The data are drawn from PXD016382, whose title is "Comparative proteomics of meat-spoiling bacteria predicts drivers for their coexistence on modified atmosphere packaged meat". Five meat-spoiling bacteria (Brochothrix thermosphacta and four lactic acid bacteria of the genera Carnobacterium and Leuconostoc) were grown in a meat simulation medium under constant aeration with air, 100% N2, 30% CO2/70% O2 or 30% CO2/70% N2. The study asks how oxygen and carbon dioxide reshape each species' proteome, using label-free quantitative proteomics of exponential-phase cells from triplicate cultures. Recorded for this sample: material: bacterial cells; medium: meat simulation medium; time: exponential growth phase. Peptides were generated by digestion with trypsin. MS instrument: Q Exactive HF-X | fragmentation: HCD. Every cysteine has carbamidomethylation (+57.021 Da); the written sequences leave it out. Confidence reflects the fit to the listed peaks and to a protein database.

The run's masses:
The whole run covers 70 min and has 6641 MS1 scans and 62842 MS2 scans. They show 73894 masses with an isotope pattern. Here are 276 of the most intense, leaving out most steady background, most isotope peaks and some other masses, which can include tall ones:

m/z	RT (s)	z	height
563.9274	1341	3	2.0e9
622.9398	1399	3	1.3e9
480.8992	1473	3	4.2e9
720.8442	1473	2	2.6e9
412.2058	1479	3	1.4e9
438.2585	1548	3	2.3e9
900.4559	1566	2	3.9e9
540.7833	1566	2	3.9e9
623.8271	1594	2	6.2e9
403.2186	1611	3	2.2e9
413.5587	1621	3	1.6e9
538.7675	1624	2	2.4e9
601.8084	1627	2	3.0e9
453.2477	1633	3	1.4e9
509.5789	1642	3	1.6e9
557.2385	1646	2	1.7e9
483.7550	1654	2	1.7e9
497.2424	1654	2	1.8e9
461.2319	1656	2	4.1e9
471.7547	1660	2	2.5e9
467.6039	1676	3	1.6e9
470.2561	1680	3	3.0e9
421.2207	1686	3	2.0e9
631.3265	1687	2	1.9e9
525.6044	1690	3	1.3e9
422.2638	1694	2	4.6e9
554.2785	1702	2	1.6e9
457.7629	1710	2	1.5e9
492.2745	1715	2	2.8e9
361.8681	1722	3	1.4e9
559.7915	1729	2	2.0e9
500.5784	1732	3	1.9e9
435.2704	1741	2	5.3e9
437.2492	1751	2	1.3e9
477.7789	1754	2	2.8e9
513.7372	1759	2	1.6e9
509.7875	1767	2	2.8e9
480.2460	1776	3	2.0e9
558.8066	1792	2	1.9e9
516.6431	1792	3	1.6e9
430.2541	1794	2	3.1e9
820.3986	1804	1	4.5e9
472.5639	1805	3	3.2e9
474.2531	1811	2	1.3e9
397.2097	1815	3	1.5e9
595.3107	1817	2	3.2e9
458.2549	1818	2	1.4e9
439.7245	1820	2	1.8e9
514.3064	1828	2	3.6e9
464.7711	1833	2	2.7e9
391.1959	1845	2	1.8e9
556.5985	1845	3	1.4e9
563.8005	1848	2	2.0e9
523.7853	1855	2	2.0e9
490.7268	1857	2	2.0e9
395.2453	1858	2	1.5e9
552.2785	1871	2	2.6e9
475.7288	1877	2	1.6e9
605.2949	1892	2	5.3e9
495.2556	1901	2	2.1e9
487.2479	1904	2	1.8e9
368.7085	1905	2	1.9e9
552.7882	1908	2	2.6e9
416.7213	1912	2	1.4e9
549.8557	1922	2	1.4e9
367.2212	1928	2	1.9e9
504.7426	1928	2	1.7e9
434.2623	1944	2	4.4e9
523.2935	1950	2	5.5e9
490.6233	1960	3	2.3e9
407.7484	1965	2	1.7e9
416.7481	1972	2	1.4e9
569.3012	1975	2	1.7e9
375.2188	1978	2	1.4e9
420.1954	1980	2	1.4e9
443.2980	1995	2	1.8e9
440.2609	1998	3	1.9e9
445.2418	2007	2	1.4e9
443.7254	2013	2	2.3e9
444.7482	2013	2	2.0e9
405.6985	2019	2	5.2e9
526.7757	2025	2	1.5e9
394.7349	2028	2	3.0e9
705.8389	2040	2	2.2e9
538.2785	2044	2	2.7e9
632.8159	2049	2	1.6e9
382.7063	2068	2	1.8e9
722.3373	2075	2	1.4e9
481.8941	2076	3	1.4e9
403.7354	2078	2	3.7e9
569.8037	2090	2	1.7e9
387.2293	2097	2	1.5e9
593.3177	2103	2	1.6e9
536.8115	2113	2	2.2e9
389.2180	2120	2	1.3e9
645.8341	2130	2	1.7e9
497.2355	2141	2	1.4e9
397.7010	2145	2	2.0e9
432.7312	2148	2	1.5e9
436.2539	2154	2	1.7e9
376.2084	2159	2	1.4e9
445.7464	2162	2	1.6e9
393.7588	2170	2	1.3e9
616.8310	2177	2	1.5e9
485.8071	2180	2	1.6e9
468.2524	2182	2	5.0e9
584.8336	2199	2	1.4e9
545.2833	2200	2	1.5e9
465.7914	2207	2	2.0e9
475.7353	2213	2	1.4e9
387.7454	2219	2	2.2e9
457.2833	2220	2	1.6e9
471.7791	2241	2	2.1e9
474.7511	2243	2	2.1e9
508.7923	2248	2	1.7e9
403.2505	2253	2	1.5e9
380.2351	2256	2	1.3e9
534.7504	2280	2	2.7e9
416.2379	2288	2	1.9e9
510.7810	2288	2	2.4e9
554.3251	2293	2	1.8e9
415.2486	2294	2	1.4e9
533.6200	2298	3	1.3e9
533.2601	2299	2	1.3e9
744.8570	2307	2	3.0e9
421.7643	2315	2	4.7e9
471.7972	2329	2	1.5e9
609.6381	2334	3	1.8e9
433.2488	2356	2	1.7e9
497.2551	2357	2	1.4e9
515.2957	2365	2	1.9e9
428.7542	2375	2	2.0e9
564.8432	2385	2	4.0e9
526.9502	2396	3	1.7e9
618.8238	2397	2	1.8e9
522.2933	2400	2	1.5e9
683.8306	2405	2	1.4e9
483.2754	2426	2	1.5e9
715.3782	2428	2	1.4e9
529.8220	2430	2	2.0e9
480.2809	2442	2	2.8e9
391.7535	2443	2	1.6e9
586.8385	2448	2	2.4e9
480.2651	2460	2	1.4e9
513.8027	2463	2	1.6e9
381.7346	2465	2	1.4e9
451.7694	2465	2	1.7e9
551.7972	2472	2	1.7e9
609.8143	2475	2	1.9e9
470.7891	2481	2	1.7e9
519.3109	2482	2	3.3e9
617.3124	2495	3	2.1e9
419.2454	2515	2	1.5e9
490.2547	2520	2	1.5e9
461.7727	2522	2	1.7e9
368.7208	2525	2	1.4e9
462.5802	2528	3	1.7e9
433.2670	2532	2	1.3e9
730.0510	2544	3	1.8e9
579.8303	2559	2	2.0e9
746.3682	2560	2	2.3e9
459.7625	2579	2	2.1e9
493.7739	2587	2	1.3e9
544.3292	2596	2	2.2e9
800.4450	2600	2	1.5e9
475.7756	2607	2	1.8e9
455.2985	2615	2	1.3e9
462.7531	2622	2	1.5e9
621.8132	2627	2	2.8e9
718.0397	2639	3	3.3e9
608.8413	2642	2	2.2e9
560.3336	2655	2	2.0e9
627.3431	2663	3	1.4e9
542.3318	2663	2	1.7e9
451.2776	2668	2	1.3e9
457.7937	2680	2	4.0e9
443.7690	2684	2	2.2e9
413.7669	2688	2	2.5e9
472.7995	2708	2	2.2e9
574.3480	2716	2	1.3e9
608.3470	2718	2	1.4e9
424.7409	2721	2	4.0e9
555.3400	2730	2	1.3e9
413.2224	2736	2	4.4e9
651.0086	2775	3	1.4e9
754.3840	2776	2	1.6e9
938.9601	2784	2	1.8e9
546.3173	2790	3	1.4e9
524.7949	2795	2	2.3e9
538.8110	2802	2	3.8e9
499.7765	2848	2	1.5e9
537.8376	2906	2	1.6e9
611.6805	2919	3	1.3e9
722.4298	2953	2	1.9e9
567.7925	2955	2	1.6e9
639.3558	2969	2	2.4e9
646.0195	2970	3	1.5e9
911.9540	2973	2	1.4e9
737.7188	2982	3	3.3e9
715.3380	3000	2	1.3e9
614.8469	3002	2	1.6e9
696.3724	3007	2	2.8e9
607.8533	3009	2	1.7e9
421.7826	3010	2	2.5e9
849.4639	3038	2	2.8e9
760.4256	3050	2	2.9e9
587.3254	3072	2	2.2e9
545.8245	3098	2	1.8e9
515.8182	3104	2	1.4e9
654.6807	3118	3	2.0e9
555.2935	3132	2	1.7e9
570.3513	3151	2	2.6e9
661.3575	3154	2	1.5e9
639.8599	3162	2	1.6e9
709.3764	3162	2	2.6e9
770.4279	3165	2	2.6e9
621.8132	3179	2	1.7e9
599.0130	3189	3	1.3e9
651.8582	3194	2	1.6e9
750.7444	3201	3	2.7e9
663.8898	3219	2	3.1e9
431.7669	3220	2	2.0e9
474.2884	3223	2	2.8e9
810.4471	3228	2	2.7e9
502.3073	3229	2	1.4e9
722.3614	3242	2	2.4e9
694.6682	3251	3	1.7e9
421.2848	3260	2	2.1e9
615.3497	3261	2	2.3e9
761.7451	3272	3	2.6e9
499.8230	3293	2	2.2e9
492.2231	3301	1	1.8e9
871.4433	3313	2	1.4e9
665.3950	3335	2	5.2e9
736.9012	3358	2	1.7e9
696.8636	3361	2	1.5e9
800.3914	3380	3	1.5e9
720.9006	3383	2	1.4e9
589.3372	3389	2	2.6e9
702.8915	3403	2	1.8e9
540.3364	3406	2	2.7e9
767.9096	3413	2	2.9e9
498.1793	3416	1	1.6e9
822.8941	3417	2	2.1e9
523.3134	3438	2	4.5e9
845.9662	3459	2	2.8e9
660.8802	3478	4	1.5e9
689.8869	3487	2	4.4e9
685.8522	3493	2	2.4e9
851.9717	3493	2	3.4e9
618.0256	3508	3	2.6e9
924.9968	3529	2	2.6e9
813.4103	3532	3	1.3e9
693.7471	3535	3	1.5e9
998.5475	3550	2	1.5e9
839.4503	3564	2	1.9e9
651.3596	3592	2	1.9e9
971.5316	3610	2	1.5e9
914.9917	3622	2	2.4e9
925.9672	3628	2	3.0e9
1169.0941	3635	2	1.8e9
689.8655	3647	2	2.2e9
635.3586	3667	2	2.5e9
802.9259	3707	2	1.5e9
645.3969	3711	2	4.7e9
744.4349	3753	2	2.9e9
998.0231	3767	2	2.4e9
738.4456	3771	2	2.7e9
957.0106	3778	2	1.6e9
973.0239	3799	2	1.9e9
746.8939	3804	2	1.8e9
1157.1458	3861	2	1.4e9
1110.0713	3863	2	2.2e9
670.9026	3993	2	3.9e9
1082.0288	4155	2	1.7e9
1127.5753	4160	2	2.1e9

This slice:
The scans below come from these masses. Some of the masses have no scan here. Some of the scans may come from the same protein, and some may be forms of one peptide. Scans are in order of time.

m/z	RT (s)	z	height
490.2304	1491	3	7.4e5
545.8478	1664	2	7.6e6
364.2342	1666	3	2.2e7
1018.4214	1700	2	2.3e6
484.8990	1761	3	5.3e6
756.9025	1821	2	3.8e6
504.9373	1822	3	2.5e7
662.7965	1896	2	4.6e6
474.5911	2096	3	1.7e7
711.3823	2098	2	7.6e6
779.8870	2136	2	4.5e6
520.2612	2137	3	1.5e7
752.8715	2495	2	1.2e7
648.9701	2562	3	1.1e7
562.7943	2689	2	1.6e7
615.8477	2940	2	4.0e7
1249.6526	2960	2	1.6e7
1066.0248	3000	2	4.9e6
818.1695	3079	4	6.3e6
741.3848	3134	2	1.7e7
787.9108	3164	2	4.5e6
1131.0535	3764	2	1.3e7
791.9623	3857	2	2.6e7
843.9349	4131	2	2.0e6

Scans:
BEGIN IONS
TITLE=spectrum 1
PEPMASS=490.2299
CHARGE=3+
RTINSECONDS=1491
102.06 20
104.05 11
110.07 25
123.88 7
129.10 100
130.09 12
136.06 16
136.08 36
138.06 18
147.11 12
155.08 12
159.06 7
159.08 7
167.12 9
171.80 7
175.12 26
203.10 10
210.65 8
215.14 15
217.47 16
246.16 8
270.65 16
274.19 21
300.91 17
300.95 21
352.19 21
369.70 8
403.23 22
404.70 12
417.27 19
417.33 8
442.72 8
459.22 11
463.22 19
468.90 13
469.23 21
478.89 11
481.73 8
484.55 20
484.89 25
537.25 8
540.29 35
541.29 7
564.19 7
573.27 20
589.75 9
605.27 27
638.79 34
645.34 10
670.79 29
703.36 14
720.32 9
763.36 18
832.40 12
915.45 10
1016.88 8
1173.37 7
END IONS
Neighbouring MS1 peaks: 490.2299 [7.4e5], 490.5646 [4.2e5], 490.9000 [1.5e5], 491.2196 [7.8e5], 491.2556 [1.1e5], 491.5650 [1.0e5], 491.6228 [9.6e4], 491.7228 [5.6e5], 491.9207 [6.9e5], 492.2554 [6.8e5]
Shortlist:
  KMTEM(+15.99)EYHEVR [very likely]
Peak assignments:
175.12 → y1
274.19 → y2
403.23 → y3
540.29 → y4
270.65 → y4++
703.36 → y5
352.19 → y5++
832.40 → y6
605.27 → y9++
670.79 → y10++
915.45 → y7-CH4SO
573.27 → y9-CH4SO++
638.79 → b10-H2O++
468.90 → precursor-CH4SO+++
484.55 → precursor-NH3+++
102.06 → imm(E)
104.05 → imm(M)
110.07 → imm(H)
136.08 → imm(Y)
469.23 → precursor-CH4SO+++ isotope
484.89 → precursor-NH3+++ isotope

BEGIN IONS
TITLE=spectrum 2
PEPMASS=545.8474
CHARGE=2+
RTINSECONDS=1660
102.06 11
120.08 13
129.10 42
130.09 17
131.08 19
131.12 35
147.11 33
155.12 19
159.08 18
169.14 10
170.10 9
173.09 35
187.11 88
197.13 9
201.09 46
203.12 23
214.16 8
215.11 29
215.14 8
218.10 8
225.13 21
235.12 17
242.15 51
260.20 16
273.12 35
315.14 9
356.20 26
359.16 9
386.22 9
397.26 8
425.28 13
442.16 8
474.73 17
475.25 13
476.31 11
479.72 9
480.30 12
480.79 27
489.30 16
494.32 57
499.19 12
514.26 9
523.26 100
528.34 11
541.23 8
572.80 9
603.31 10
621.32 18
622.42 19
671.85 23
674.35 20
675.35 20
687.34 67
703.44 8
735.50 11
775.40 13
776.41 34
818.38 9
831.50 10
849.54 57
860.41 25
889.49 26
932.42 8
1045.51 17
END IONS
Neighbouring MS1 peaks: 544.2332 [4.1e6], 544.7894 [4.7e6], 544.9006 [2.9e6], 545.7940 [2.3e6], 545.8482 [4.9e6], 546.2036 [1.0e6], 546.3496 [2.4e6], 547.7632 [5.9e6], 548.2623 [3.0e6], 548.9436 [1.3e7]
Shortlist:
  LQNIKPHLK [near certain]
Peak assignments:
147.11 → y1
260.20 → y2
397.26 → y3
494.32 → y4
622.42 → y5
735.50 → y6
849.54 → y7
425.28 → y7++
489.30 → y8++
242.15 → b2
356.20 → b3
129.10 → y1-H2O
130.09 → y1-NH3
476.31 → y4-H2O
480.79 → y8-NH3++
225.13 → b2-NH3
214.16 → a2

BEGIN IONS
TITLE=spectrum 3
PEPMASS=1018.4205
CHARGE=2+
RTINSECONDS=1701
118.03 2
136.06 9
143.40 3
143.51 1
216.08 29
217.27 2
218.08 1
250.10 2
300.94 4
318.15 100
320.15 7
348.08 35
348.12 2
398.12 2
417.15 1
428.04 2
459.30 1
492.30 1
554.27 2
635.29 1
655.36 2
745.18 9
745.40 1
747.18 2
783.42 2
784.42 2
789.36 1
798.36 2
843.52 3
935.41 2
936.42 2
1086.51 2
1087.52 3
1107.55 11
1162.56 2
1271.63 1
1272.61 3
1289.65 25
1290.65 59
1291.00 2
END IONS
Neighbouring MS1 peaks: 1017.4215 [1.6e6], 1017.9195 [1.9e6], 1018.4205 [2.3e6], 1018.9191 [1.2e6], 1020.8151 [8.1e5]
Shortlist: unassigned

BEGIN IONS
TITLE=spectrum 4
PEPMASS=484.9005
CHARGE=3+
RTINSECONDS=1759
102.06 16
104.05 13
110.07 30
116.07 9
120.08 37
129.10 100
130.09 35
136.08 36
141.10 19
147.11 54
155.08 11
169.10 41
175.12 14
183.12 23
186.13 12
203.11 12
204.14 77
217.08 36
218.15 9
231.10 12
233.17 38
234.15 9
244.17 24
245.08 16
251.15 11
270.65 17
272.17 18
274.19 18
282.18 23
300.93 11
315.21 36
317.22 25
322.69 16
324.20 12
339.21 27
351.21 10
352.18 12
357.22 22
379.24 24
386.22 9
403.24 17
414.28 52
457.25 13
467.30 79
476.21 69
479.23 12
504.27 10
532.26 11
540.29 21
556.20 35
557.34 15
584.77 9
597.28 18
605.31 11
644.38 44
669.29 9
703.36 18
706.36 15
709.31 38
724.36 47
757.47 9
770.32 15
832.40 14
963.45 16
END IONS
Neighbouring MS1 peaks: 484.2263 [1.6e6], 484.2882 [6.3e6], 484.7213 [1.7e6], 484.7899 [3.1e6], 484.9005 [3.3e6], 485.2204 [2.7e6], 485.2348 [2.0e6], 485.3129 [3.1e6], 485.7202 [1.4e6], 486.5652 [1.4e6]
Relative to scan 1, the neutral mass is about 15.99 Da lighter. Shared peaks include that scan's y1, y2, y3, y4, y4++, y5, y5++ and y6. Shifted by that mass, divided by the ion's charge: scan 1's y9++ to 597.28.
Shortlist:
  KMTEMEYHEVR [near certain]
Peak assignments:
175.12 → y1
274.19 → y2
403.24 → y3
540.29 → y4
270.65 → y4++
703.36 → y5
352.18 → y5++
832.40 → y6
963.45 → y7
597.28 → y9++
479.23 → precursor-NH3+++
102.06 → imm(E)
104.05 → imm(M)
110.07 → imm(H)
136.08 → imm(Y)

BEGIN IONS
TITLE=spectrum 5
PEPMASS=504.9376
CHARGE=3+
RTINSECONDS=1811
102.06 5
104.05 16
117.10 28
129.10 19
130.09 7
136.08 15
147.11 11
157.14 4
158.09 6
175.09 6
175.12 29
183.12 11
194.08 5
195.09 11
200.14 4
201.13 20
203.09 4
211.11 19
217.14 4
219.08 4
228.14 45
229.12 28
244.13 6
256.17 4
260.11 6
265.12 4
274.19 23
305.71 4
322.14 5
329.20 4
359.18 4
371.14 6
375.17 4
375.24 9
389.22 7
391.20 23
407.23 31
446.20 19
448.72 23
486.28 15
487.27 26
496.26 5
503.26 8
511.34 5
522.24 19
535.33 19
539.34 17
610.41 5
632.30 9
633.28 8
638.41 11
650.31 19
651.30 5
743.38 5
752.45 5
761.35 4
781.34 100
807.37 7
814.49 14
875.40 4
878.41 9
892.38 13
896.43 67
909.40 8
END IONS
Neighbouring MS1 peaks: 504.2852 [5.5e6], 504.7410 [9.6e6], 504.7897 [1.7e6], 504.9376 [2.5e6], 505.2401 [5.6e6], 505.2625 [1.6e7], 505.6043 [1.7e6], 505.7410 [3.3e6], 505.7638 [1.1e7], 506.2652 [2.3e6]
Shortlist:
  ATRPLVNEENDVR [very likely]
Peak assignments:
175.12 → y1
274.19 → y2
389.22 → y3
503.26 → y4
632.30 → y5
761.35 → y6
875.40 → y7
329.20 → b3
539.34 → b5
638.41 → b6
752.45 → b7
158.09 → y1-NH3
511.34 → a5
610.41 → a6
102.06 → imm(E)

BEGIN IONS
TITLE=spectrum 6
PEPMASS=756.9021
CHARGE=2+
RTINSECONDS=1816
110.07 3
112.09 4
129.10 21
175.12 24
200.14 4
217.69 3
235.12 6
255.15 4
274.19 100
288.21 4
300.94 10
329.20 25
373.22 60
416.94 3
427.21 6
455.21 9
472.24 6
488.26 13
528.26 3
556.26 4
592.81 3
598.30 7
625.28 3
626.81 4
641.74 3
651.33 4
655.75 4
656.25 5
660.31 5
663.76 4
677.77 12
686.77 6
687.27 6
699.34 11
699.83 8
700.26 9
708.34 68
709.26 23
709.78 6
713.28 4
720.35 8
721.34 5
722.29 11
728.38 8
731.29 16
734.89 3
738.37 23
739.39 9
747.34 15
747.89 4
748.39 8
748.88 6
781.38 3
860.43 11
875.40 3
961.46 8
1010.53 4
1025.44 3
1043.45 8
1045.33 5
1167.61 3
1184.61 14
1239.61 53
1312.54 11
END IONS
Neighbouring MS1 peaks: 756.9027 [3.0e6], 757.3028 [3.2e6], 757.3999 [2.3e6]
The same neutral mass as scan 5, in a different charge state and at about the same time. Shared peaks include scan 5's b3, y1, y2 and y7.
Shortlist:
  ATRPLVNEENDVR [very likely]
Peak assignments:
175.12 → y1
274.19 → y2
875.40 → y7
1184.61 → y10
592.81 → y10++
329.20 → b3
1010.53 → b9
1239.61 → b11
747.89 → precursor-H2O++
748.39 → precursor-NH3++
112.09 → imm(R-NH3)

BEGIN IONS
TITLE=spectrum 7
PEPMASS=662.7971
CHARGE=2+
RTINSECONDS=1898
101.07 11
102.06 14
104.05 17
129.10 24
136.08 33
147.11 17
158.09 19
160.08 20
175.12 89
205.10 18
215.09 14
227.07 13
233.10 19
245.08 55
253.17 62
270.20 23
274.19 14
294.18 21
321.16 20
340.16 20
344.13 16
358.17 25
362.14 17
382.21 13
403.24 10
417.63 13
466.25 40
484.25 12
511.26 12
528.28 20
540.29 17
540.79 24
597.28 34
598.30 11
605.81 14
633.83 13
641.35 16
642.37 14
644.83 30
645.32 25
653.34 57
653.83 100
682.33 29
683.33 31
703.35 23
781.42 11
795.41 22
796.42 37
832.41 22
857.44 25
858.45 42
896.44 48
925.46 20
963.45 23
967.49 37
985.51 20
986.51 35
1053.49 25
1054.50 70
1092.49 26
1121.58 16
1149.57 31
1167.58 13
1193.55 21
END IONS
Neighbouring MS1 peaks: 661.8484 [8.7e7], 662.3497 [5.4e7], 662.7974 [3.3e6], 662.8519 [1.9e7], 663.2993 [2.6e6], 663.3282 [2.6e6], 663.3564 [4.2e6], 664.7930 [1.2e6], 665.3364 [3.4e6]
Against scan 4, the neutral mass is about 128.10 Da lighter. The peaks in common include that scan's y1, y2, y3, y4, y6 and y7.
Shortlist:
  MTEMEYHEVR [near certain]
Peak assignments:
175.12 → y1
274.19 → y2
403.24 → y3
540.29 → y4
832.41 → y6
963.45 → y7
1092.49 → y8
1193.55 → y9
233.10 → b2
362.14 → b3
158.09 → y1-NH3
215.09 → b2-H2O
344.13 → b3-H2O
205.10 → a2
102.06 → imm(E)
104.05 → imm(M)
136.08 → imm(Y)
Probable co-eluting peptide: LREEISEQYR/2 at m/z 661.85, with b2 270.20, y3 466.25, b4 528.28, y5 682.33, y6 795.41, b8 985.51, y8 1053.49

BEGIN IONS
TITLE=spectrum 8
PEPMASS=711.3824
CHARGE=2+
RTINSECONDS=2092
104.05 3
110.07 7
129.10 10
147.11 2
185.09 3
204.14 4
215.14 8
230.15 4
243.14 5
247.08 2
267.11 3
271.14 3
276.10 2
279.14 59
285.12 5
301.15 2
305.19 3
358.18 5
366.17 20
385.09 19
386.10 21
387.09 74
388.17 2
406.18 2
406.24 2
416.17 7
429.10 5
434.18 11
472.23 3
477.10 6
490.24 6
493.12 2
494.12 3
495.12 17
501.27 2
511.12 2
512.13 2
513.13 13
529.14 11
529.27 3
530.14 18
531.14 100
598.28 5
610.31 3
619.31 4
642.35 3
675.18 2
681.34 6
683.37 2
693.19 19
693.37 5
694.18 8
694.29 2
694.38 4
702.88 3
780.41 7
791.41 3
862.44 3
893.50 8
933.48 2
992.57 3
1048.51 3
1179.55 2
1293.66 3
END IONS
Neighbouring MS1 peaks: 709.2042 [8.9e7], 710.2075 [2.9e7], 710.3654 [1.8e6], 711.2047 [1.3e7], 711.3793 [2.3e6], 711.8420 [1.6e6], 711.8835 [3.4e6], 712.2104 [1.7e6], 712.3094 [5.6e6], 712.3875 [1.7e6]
Shortlist:
  KGDEVIVASYGQR [very likely]
Peak assignments:
610.31 → y5
681.34 → y6
780.41 → y7
893.50 → y8
992.57 → y9
1293.66 → y12
301.15 → b3
529.27 → b5
642.35 → b6
501.27 → a5
702.88 → precursor-NH3++

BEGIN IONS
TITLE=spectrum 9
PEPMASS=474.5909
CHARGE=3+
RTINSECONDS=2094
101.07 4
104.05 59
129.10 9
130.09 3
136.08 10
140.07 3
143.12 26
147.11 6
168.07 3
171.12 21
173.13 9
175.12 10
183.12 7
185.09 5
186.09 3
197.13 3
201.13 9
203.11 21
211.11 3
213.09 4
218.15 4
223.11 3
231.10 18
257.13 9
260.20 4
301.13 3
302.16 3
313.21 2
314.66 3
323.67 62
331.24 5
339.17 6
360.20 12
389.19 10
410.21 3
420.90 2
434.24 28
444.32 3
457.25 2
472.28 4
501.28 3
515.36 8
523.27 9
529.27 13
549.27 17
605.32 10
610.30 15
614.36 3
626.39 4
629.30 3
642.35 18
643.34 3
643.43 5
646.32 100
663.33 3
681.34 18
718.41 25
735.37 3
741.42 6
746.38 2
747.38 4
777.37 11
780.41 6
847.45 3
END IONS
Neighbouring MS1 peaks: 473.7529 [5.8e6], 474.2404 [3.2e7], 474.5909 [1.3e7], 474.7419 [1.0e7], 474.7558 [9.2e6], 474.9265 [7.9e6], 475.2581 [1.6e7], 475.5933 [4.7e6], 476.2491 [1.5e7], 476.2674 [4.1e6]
The same neutral mass as scan 8, in a different charge state and at about the same time. The peaks in common include scan 8's b5, b6, y5, y6 and y7.
Shortlist:
  KGDEVIVASYGQR [near certain]
Peak assignments:
175.12 → y1
360.20 → y3
523.27 → y4
610.30 → y5
681.34 → y6
780.41 → y7
529.27 → b5
642.35 → b6
741.42 → b7
663.33 → y6-H2O
614.36 → a6
101.07 → imm(Q)
136.08 → imm(Y)
Probable co-eluting peptide: GLMPDGTTR/2 at m/z 474.24, with b2 171.12, b3 302.16, y4 434.24, y5 549.27, y6 646.32, y7 777.37

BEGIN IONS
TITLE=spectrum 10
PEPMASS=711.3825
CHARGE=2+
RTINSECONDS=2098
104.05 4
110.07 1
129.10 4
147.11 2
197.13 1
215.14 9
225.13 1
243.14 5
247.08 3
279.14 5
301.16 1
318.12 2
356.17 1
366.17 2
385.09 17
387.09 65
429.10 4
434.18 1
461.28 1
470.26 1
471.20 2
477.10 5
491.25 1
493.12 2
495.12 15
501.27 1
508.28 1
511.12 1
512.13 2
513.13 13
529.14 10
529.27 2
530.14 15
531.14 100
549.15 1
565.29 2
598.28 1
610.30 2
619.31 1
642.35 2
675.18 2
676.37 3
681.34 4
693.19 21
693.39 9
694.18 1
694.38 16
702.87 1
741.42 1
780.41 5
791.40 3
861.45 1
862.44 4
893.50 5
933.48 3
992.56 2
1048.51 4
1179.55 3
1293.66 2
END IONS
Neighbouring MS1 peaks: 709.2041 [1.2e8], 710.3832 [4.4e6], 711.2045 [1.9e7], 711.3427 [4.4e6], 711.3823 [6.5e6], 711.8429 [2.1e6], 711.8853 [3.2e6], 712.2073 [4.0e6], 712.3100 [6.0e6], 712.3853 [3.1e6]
The same precursor as scan 8 and at about the same time. Recurring here: that scan's b5, b6, y5, y6, y7, y8, y9 and y12.
Shortlist:
  KGDEVIVASYGQR [very likely]
Peak assignments:
610.30 → y5
681.34 → y6
780.41 → y7
893.50 → y8
992.56 → y9
1293.66 → y12
301.16 → b3
529.27 → b5
642.35 → b6
741.42 → b7
501.27 → a5
702.87 → precursor-NH3++
Probable co-eluting peptide: EIMDAANDTGASVK/2 at m/z 711.34, with y1 147.11, b2 243.14, y5 461.28, y8 791.40, y9 862.44, y10 933.48, y11 1048.51, y12 1179.55

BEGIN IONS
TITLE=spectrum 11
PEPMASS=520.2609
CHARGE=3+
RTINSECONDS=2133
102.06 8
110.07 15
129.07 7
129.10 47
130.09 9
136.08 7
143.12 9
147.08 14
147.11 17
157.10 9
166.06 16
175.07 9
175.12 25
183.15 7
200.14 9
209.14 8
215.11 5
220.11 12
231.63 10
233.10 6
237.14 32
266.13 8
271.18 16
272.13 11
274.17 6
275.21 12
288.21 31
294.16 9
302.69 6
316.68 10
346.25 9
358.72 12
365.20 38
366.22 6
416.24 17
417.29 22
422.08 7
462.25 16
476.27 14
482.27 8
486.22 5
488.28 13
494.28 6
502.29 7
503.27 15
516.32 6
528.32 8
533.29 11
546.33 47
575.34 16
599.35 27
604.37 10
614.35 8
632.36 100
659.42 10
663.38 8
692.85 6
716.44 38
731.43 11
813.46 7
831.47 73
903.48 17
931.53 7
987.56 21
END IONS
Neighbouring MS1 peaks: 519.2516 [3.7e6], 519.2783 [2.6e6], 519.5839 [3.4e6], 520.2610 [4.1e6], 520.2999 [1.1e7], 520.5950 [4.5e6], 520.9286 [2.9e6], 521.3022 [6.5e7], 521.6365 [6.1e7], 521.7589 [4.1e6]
Shortlist:
  SSNDSHVSTQLDLR [very likely]
Peak assignments:
175.12 → y1
288.21 → y2
516.32 → y4
931.53 → y8
692.85 → y12++
175.07 → b2
271.18 → y2-NH3
147.08 → a2
110.07 → imm(H)

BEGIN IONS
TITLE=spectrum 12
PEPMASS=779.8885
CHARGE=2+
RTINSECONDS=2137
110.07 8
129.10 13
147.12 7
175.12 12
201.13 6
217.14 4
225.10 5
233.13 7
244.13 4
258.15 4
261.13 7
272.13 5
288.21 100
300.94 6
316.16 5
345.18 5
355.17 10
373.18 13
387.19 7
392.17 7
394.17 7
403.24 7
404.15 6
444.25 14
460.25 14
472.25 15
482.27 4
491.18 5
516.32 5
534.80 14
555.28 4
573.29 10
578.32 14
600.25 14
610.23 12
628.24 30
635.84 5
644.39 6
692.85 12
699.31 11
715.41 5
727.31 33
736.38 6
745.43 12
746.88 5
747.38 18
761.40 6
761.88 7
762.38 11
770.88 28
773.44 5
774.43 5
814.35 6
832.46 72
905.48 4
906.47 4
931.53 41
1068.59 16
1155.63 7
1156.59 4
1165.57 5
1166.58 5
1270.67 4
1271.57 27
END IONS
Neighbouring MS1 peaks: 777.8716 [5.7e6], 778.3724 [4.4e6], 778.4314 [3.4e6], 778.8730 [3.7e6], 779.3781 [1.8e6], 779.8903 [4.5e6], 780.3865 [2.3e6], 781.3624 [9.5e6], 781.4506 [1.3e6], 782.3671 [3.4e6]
Same neutral mass as scan 11, at another charge and at about the same time. Shared peaks include that scan's y1, y2, y4, y8 and y12++.
Shortlist:
  SSNDSHVSTQLDLR [near certain]
Peak assignments:
175.12 → y1
288.21 → y2
403.24 → y3
516.32 → y4
745.43 → y6
832.46 → y7
931.53 → y8
1068.59 → y9
534.80 → y9++
1155.63 → y10
578.32 → y10++
1270.67 → y11
635.84 → y11++
692.85 → y12++
736.38 → y13++
404.15 → b4
491.18 → b5
628.24 → b6
727.31 → b7
814.35 → b8
1271.57 → b12
610.23 → b6-H2O
600.25 → a6
699.31 → a7
770.88 → precursor-H2O++
225.10 → SH internal
110.07 → imm(H)

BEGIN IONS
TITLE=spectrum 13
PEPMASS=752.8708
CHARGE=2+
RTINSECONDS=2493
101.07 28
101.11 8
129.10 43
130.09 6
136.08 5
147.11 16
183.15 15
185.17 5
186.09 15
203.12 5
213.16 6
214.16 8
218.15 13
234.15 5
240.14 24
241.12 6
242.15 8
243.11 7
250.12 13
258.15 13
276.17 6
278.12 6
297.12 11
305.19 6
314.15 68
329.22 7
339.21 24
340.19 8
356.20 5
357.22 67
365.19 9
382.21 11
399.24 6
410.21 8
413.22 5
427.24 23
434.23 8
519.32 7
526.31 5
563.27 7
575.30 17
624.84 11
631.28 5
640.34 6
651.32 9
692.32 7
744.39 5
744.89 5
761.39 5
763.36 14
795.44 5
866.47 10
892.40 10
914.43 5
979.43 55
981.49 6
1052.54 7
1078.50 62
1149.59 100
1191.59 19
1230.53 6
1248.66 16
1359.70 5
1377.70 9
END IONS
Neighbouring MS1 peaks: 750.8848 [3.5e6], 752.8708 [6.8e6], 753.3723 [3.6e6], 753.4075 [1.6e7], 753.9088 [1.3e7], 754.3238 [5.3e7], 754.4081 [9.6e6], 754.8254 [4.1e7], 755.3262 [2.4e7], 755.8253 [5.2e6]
Shortlist:
  ANQIVSEAEEEASK [near certain]
Peak assignments:
147.11 → y1
234.15 → y2
305.19 → y3
434.23 → y4
563.27 → y5
692.32 → y6
763.36 → y7
892.40 → y8
979.43 → y9
1078.50 → y10
1191.59 → y11
186.09 → b2
314.15 → b3
427.24 → b4
526.31 → b5
129.10 → y1-H2O
130.09 → y1-NH3
651.32 → y12-H2O++
297.12 → b3-NH3
410.21 → b4-NH3
399.24 → a4
356.20 → NQI internal
101.07 → imm(Q)
101.11 → imm(K)

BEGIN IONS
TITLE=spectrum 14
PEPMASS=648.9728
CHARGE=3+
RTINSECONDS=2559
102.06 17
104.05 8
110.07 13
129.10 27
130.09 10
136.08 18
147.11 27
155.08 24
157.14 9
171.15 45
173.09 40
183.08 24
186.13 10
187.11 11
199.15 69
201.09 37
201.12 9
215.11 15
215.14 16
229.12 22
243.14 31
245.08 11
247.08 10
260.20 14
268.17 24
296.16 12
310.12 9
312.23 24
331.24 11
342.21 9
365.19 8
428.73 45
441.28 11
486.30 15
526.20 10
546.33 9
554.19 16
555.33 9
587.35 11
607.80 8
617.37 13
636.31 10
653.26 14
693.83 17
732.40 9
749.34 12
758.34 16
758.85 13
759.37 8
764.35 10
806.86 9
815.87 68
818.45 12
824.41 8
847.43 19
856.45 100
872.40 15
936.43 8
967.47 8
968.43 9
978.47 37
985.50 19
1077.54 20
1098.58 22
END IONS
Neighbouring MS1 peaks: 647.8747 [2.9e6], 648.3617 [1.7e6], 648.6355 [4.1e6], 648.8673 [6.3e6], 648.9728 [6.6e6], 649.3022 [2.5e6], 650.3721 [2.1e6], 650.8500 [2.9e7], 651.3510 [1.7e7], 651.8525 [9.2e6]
Shortlist:
  EAIDEDGHVMDDASQALK isolated at M+1 [near certain]
Peak assignments:
147.11 → y1
260.20 → y2
331.24 → y3
546.33 → y5
617.37 → y6
732.40 → y7
847.43 → y8
978.47 → y9
1077.54 → y10
607.80 → y11++
636.31 → y12++
693.83 → y13++
815.87 → y15++
872.40 → y16++
201.09 → b2
129.10 → y1-H2O
130.09 → y1-NH3
749.34 → y14-H2O++
806.86 → y15-H2O++
183.08 → b2-H2O
296.16 → b3-H2O
102.06 → a1
173.09 → a2
310.12 → DGH internal
104.05 → imm(M)
110.07 → imm(H)

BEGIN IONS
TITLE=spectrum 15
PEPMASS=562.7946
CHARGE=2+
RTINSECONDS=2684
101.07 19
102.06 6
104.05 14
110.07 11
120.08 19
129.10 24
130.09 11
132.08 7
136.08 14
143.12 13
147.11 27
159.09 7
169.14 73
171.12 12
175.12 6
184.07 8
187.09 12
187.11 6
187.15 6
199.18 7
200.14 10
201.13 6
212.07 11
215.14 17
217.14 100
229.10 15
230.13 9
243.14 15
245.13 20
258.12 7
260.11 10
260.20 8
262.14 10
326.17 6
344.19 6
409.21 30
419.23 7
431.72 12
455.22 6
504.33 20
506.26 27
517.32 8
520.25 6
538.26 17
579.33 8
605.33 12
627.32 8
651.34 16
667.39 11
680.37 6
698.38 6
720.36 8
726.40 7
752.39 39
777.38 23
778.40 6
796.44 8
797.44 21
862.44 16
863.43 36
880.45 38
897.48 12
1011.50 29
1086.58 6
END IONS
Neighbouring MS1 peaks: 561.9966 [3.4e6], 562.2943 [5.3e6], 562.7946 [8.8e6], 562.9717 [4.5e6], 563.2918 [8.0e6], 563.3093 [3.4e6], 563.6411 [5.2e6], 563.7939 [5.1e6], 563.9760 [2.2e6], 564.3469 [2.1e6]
Shortlist:
  IMQTLEFDK [near certain]
Peak assignments:
147.11 → y1
262.14 → y2
409.21 → y3
538.26 → y4
651.34 → y5
326.17 → y5++
752.39 → y6
880.45 → y7
1011.50 → y8
245.13 → b2
129.10 → y1-H2O
130.09 → y1-NH3
520.25 → y4-H2O
862.44 → y7-H2O
431.72 → y7-H2O++
217.14 → a2
187.15 → TL-CO internal
215.14 → TL internal
243.14 → LE internal
260.11 → MQ internal
344.19 → TLE internal
101.07 → imm(Q)
102.06 → imm(E)
104.05 → imm(M)
120.08 → imm(F)
Probable co-eluting peptide: VAISHAFALGDVSGSQK/3 at m/z 562.97, with b2 171.12, y4 419.23, y5 506.26, b6 579.33, y6 605.33, y7 720.36, b7 726.40, y8 777.38, b8 797.44

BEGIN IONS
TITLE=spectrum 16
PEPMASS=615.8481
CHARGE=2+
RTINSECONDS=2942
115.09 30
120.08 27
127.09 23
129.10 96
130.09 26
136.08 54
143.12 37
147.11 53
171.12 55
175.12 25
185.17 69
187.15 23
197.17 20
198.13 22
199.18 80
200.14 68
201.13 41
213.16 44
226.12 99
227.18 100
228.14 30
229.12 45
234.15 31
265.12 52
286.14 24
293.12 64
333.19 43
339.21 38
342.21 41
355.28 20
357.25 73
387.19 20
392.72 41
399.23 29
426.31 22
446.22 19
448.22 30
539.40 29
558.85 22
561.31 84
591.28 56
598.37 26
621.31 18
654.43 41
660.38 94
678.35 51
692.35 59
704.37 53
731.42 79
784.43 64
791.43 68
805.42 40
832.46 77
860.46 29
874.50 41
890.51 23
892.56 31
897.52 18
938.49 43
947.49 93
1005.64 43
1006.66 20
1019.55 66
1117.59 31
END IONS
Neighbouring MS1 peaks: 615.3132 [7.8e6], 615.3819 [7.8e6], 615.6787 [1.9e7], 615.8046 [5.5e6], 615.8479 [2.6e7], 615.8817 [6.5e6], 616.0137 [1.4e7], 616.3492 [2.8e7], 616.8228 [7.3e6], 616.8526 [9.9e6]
Shortlist:
  LGLDTAVIDSAR [near certain]
Peak assignments:
175.12 → y1
333.19 → y3
448.22 → y4
561.31 → y5
660.38 → y6
731.42 → y7
832.46 → y8
947.49 → y9
1117.59 → y11
171.12 → b2
399.23 → b4
143.12 → a2
286.14 → GLD internal
387.19 → GLDT internal

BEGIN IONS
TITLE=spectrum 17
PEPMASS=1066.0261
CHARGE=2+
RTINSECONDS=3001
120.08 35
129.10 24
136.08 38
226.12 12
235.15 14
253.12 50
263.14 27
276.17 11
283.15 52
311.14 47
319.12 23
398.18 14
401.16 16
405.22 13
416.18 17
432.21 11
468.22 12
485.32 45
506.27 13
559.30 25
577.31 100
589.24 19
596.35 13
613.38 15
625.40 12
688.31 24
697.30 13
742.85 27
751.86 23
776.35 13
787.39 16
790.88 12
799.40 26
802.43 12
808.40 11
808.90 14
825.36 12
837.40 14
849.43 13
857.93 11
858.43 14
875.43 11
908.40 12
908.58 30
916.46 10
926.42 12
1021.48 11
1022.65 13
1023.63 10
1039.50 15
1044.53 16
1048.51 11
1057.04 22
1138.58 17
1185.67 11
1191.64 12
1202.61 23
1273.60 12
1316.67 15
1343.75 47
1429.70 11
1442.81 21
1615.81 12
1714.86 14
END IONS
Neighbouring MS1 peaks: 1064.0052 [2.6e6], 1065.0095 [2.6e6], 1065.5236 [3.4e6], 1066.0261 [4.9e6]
Shortlist:
  KFETAPQNQGGN(+0.98)GATIVYFS isolated at M+1 [very likely]
Peak assignments:
253.12 → y2
416.18 → y3
276.17 → b2
405.22 → b3
506.27 → b4
577.31 → b5
802.43 → b7
916.46 → b8
1044.53 → b9
1273.60 → b12
751.86 → b15++
1615.81 → b16
808.40 → b16++
1714.86 → b17
857.93 → b17++
398.18 → y3-H2O
559.30 → b5-H2O
742.85 → b15-H2O++
799.40 → b16-H2O++
849.43 → b17-NH3++
468.22 → PQNQ internal
120.08 → imm(F)
136.08 → imm(Y)
808.90 → b16++ isotope
858.43 → b17++ isotope

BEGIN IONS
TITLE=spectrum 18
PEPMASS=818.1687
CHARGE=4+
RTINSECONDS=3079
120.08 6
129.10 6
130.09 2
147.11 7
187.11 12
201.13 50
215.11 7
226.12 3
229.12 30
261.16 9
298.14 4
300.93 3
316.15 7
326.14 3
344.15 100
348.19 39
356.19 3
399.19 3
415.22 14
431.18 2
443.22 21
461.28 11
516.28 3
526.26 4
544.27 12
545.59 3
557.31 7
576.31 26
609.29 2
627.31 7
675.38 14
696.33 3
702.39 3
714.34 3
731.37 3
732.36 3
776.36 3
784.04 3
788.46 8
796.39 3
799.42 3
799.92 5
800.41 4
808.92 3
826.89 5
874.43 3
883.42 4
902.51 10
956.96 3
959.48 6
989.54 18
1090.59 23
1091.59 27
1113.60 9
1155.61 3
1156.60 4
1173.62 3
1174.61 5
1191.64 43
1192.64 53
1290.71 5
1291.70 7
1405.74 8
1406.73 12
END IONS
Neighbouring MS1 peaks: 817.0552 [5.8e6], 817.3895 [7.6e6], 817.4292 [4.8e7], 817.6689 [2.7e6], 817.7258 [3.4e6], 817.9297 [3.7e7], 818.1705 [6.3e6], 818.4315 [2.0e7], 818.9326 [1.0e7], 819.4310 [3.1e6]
Shortlist:
  NHFGGVVHDQSSTGQTLFIEPQSVVDLNNK isolated at M+2 [very likely]
Peak assignments:
147.11 → y1
261.16 → y2
702.39 → y6
1113.60 → y10
557.31 → y10++
1406.73 → y26++
356.19 → b7++
776.36 → b15++
826.89 → b16++
883.42 → b17++
956.96 → b18++
129.10 → y1-H2O
130.09 → y1-NH3
874.43 → b17-H2O++
120.08 → imm(F)

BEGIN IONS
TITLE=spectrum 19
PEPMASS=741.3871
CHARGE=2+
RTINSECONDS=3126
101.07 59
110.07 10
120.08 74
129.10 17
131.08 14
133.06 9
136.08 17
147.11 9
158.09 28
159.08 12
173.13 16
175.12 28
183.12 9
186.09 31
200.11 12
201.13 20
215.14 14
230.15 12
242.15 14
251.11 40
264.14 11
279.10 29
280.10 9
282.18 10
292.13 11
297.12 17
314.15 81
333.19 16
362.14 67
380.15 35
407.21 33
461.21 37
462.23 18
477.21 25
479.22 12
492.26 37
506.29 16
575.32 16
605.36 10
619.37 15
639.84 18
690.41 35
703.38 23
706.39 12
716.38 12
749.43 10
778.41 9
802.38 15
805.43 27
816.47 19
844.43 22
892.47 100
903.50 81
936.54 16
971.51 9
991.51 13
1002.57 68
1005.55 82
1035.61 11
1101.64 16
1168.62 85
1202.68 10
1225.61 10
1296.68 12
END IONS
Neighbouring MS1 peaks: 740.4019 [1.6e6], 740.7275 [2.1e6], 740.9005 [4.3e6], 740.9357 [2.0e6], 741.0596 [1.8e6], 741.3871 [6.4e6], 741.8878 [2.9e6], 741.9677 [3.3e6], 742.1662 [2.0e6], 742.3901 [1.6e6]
Shortlist:
  NAQYLSDALVTMR [near certain]
Peak assignments:
175.12 → y1
407.21 → y3
506.29 → y4
619.37 → y5
690.41 → y6
805.43 → y7
892.47 → y8
1005.55 → y9
1168.62 → y10
1296.68 → y11
186.09 → b2
314.15 → b3
477.21 → b4
639.84 → y11-H2O++
297.12 → b3-NH3
158.09 → a2
479.22 → YLSD internal
101.07 → imm(Q)
136.08 → imm(Y)

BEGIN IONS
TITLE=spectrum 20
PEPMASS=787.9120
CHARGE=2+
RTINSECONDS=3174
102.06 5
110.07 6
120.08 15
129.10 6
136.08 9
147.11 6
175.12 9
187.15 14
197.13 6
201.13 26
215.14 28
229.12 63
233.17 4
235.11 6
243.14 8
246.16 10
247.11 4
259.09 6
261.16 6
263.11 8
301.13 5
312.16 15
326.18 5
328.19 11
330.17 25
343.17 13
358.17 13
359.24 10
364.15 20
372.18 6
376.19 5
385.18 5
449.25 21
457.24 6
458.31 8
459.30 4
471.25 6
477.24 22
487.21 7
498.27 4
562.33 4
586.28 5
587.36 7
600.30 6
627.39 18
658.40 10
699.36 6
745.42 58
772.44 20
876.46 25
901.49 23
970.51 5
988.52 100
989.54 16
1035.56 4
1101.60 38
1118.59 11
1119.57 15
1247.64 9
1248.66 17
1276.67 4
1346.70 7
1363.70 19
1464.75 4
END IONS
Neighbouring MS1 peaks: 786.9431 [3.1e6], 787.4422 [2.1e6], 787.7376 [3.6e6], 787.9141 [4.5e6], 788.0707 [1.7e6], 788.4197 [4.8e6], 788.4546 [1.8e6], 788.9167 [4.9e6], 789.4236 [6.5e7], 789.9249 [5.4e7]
Shortlist:
  VEVEELMPATDLTK [near certain]
Peak assignments:
147.11 → y1
745.42 → y7
876.46 → y8
989.54 → y9
1118.59 → y10
1247.64 → y11
1346.70 → y12
229.12 → b2
328.19 → b3
457.24 → b4
586.28 → b5
699.36 → b6
129.10 → y1-H2O
201.13 → a2
312.16 → TDL-H2O internal
330.17 → TDL internal
358.17 → EVE internal
372.18 → EEL internal
385.18 → PATD internal
471.25 → VEEL internal
487.21 → EVEE internal
102.06 → imm(E)

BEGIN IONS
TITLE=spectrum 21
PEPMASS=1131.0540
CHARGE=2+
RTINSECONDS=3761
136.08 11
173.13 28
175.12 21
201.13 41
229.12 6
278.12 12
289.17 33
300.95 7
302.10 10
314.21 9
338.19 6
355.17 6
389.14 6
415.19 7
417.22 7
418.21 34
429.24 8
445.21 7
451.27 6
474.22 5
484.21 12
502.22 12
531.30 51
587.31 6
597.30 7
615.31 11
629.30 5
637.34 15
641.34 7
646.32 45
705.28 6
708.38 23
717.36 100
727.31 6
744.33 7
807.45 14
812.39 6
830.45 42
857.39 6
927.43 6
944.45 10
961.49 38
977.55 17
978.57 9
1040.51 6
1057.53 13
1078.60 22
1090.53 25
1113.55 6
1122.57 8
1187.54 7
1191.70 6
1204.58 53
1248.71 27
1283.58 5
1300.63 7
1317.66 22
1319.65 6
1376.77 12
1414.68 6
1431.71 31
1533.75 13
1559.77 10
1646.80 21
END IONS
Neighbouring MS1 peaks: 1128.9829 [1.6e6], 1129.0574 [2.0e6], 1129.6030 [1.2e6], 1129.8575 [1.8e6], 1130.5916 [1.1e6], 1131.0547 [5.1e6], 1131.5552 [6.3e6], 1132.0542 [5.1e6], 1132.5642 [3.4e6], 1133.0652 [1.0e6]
Shortlist:
  SLIDGESQNLNEMIADLENR [near certain]
Peak assignments:
175.12 → y1
289.17 → y2
418.21 → y3
531.30 → y4
646.32 → y5
717.36 → y6
830.45 → y7
961.49 → y8
1090.53 → y9
1204.58 → y10
1317.66 → y11
1431.71 → y12
1559.77 → y13
1646.80 → y14
201.13 → b2
314.21 → b3
429.24 → b4
615.31 → b6
944.45 → b9
1057.53 → b10
1300.63 → b12
629.30 → y5-NH3
1187.54 → y10-NH3
1414.68 → y12-NH3
597.30 → b6-H2O
812.39 → b8-H2O
1283.58 → b12-NH3
173.13 → a2
587.31 → a6
229.12 → ID internal
302.10 → DGE internal
389.14 → DGES internal
415.19 → IDGE internal

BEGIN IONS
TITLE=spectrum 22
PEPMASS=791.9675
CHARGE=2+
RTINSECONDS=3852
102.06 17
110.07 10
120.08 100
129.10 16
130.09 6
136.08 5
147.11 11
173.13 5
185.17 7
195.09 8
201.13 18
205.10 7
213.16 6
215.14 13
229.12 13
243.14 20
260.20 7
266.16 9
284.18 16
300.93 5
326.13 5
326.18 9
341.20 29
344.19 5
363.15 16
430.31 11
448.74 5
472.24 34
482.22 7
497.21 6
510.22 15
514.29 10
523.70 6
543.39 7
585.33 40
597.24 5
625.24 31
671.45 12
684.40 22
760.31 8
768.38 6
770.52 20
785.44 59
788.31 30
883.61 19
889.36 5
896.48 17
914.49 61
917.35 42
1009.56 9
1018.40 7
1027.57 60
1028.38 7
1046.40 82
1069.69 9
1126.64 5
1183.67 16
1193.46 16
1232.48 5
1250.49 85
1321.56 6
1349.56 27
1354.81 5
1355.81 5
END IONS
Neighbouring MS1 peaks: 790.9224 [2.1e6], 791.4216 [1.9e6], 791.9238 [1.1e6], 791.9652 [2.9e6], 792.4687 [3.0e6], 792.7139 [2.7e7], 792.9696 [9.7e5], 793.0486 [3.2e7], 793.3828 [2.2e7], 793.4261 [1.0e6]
Shortlist:
  VEGNNWLVQLGILK [very likely]
Peak assignments:
147.11 → y1
260.20 → y2
430.31 → y4
543.39 → y5
671.45 → y6
770.52 → y7
883.61 → y8
1069.69 → y9
1354.81 → y12
229.12 → b2
129.10 → y1-H2O
130.09 → y1-NH3
497.21 → b5-NH3
201.13 → a2
102.06 → imm(E)
1355.81 → y12 isotope

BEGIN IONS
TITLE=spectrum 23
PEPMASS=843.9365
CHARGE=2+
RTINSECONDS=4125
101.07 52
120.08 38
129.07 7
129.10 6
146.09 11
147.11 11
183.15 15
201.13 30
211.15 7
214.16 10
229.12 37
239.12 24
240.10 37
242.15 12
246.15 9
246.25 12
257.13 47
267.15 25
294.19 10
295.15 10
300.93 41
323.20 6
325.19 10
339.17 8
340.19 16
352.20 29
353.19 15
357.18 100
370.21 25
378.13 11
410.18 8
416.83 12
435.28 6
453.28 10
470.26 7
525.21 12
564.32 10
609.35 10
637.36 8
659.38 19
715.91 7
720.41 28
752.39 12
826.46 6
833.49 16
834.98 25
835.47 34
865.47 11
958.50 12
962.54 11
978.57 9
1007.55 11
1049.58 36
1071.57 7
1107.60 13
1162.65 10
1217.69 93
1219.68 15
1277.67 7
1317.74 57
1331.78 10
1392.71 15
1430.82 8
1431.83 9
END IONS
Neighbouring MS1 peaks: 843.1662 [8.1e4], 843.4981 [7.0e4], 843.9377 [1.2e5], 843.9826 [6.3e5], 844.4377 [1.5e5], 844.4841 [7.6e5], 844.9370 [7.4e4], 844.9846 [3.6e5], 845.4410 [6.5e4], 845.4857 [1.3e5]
Shortlist:
  FFDDLSEIGVELFR [near certain]
Peak assignments:
435.28 → y3
564.32 → y4
720.41 → y6
833.49 → y7
962.54 → y8
1049.58 → y9
1162.65 → y10
1392.71 → y12
295.15 → b2
410.18 → b3
525.21 → b4
267.15 → a2
120.08 → imm(F)

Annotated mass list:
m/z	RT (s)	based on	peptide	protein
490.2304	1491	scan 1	KMTEM(+15.99)EYHEVR	mutS2
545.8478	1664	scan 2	LQNIKPHLK	mutS2
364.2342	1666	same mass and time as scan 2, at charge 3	LQNIKPHLK	mutS2
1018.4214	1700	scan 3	unknown	-
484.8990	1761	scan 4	KMTEMEYHEVR	mutS2
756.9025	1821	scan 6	ATRPLVNEENDVR	mutS2
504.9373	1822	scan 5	ATRPLVNEENDVR	mutS2
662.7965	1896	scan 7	MTEMEYHEVR	mutS2
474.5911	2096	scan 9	KGDEVIVASYGQR	mutS2
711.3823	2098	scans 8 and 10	KGDEVIVASYGQR	mutS2
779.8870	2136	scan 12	SSNDSHVSTQLDLR	mutS2
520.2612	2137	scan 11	SSNDSHVSTQLDLR	mutS2
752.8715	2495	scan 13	ANQIVSEAEEEASK	mutS2
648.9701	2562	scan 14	EAIDEDGHVMDDASQALK isolated at M+1	mutS2
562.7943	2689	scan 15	IMQTLEFDK	mutS2
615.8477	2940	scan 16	LGLDTAVIDSAR	mutS2
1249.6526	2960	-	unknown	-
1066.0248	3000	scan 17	KFETAPQNQGGN(+0.98)GATIVYFS isolated at M+1	mutS2
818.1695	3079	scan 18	NHFGGVVHDQSSTGQTLFIEPQSVVDLNNK isolated at M+2	mutS2
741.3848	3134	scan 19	NAQYLSDALVTMR	mutS2
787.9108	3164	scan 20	VEVEELMPATDLTK	mutS2
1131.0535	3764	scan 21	SLIDGESQNLNEMIADLENR	mutS2
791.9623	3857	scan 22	VEGNNWLVQLGILK	mutS2
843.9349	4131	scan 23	FFDDLSEIGVELFR	mutS2

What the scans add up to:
- Scans 1, 2, 4, 5, 6, 7, 8, 9, 10, 11, 12, 13, 14, 15, 16, 17, 18, 19, 20, 21, 22 and 23: 17 peptides of Endonuclease MutS2 (mutS2, A0AAW9JPK1). These scans cover residues 5-13, 29-42, 68-76, 105-118, 138-155, 180-192, 206-235, 290-302, 497-528, 530-540, 575-588, 644-656, 663-676, 703-716 and 769-788 of its 788 residues.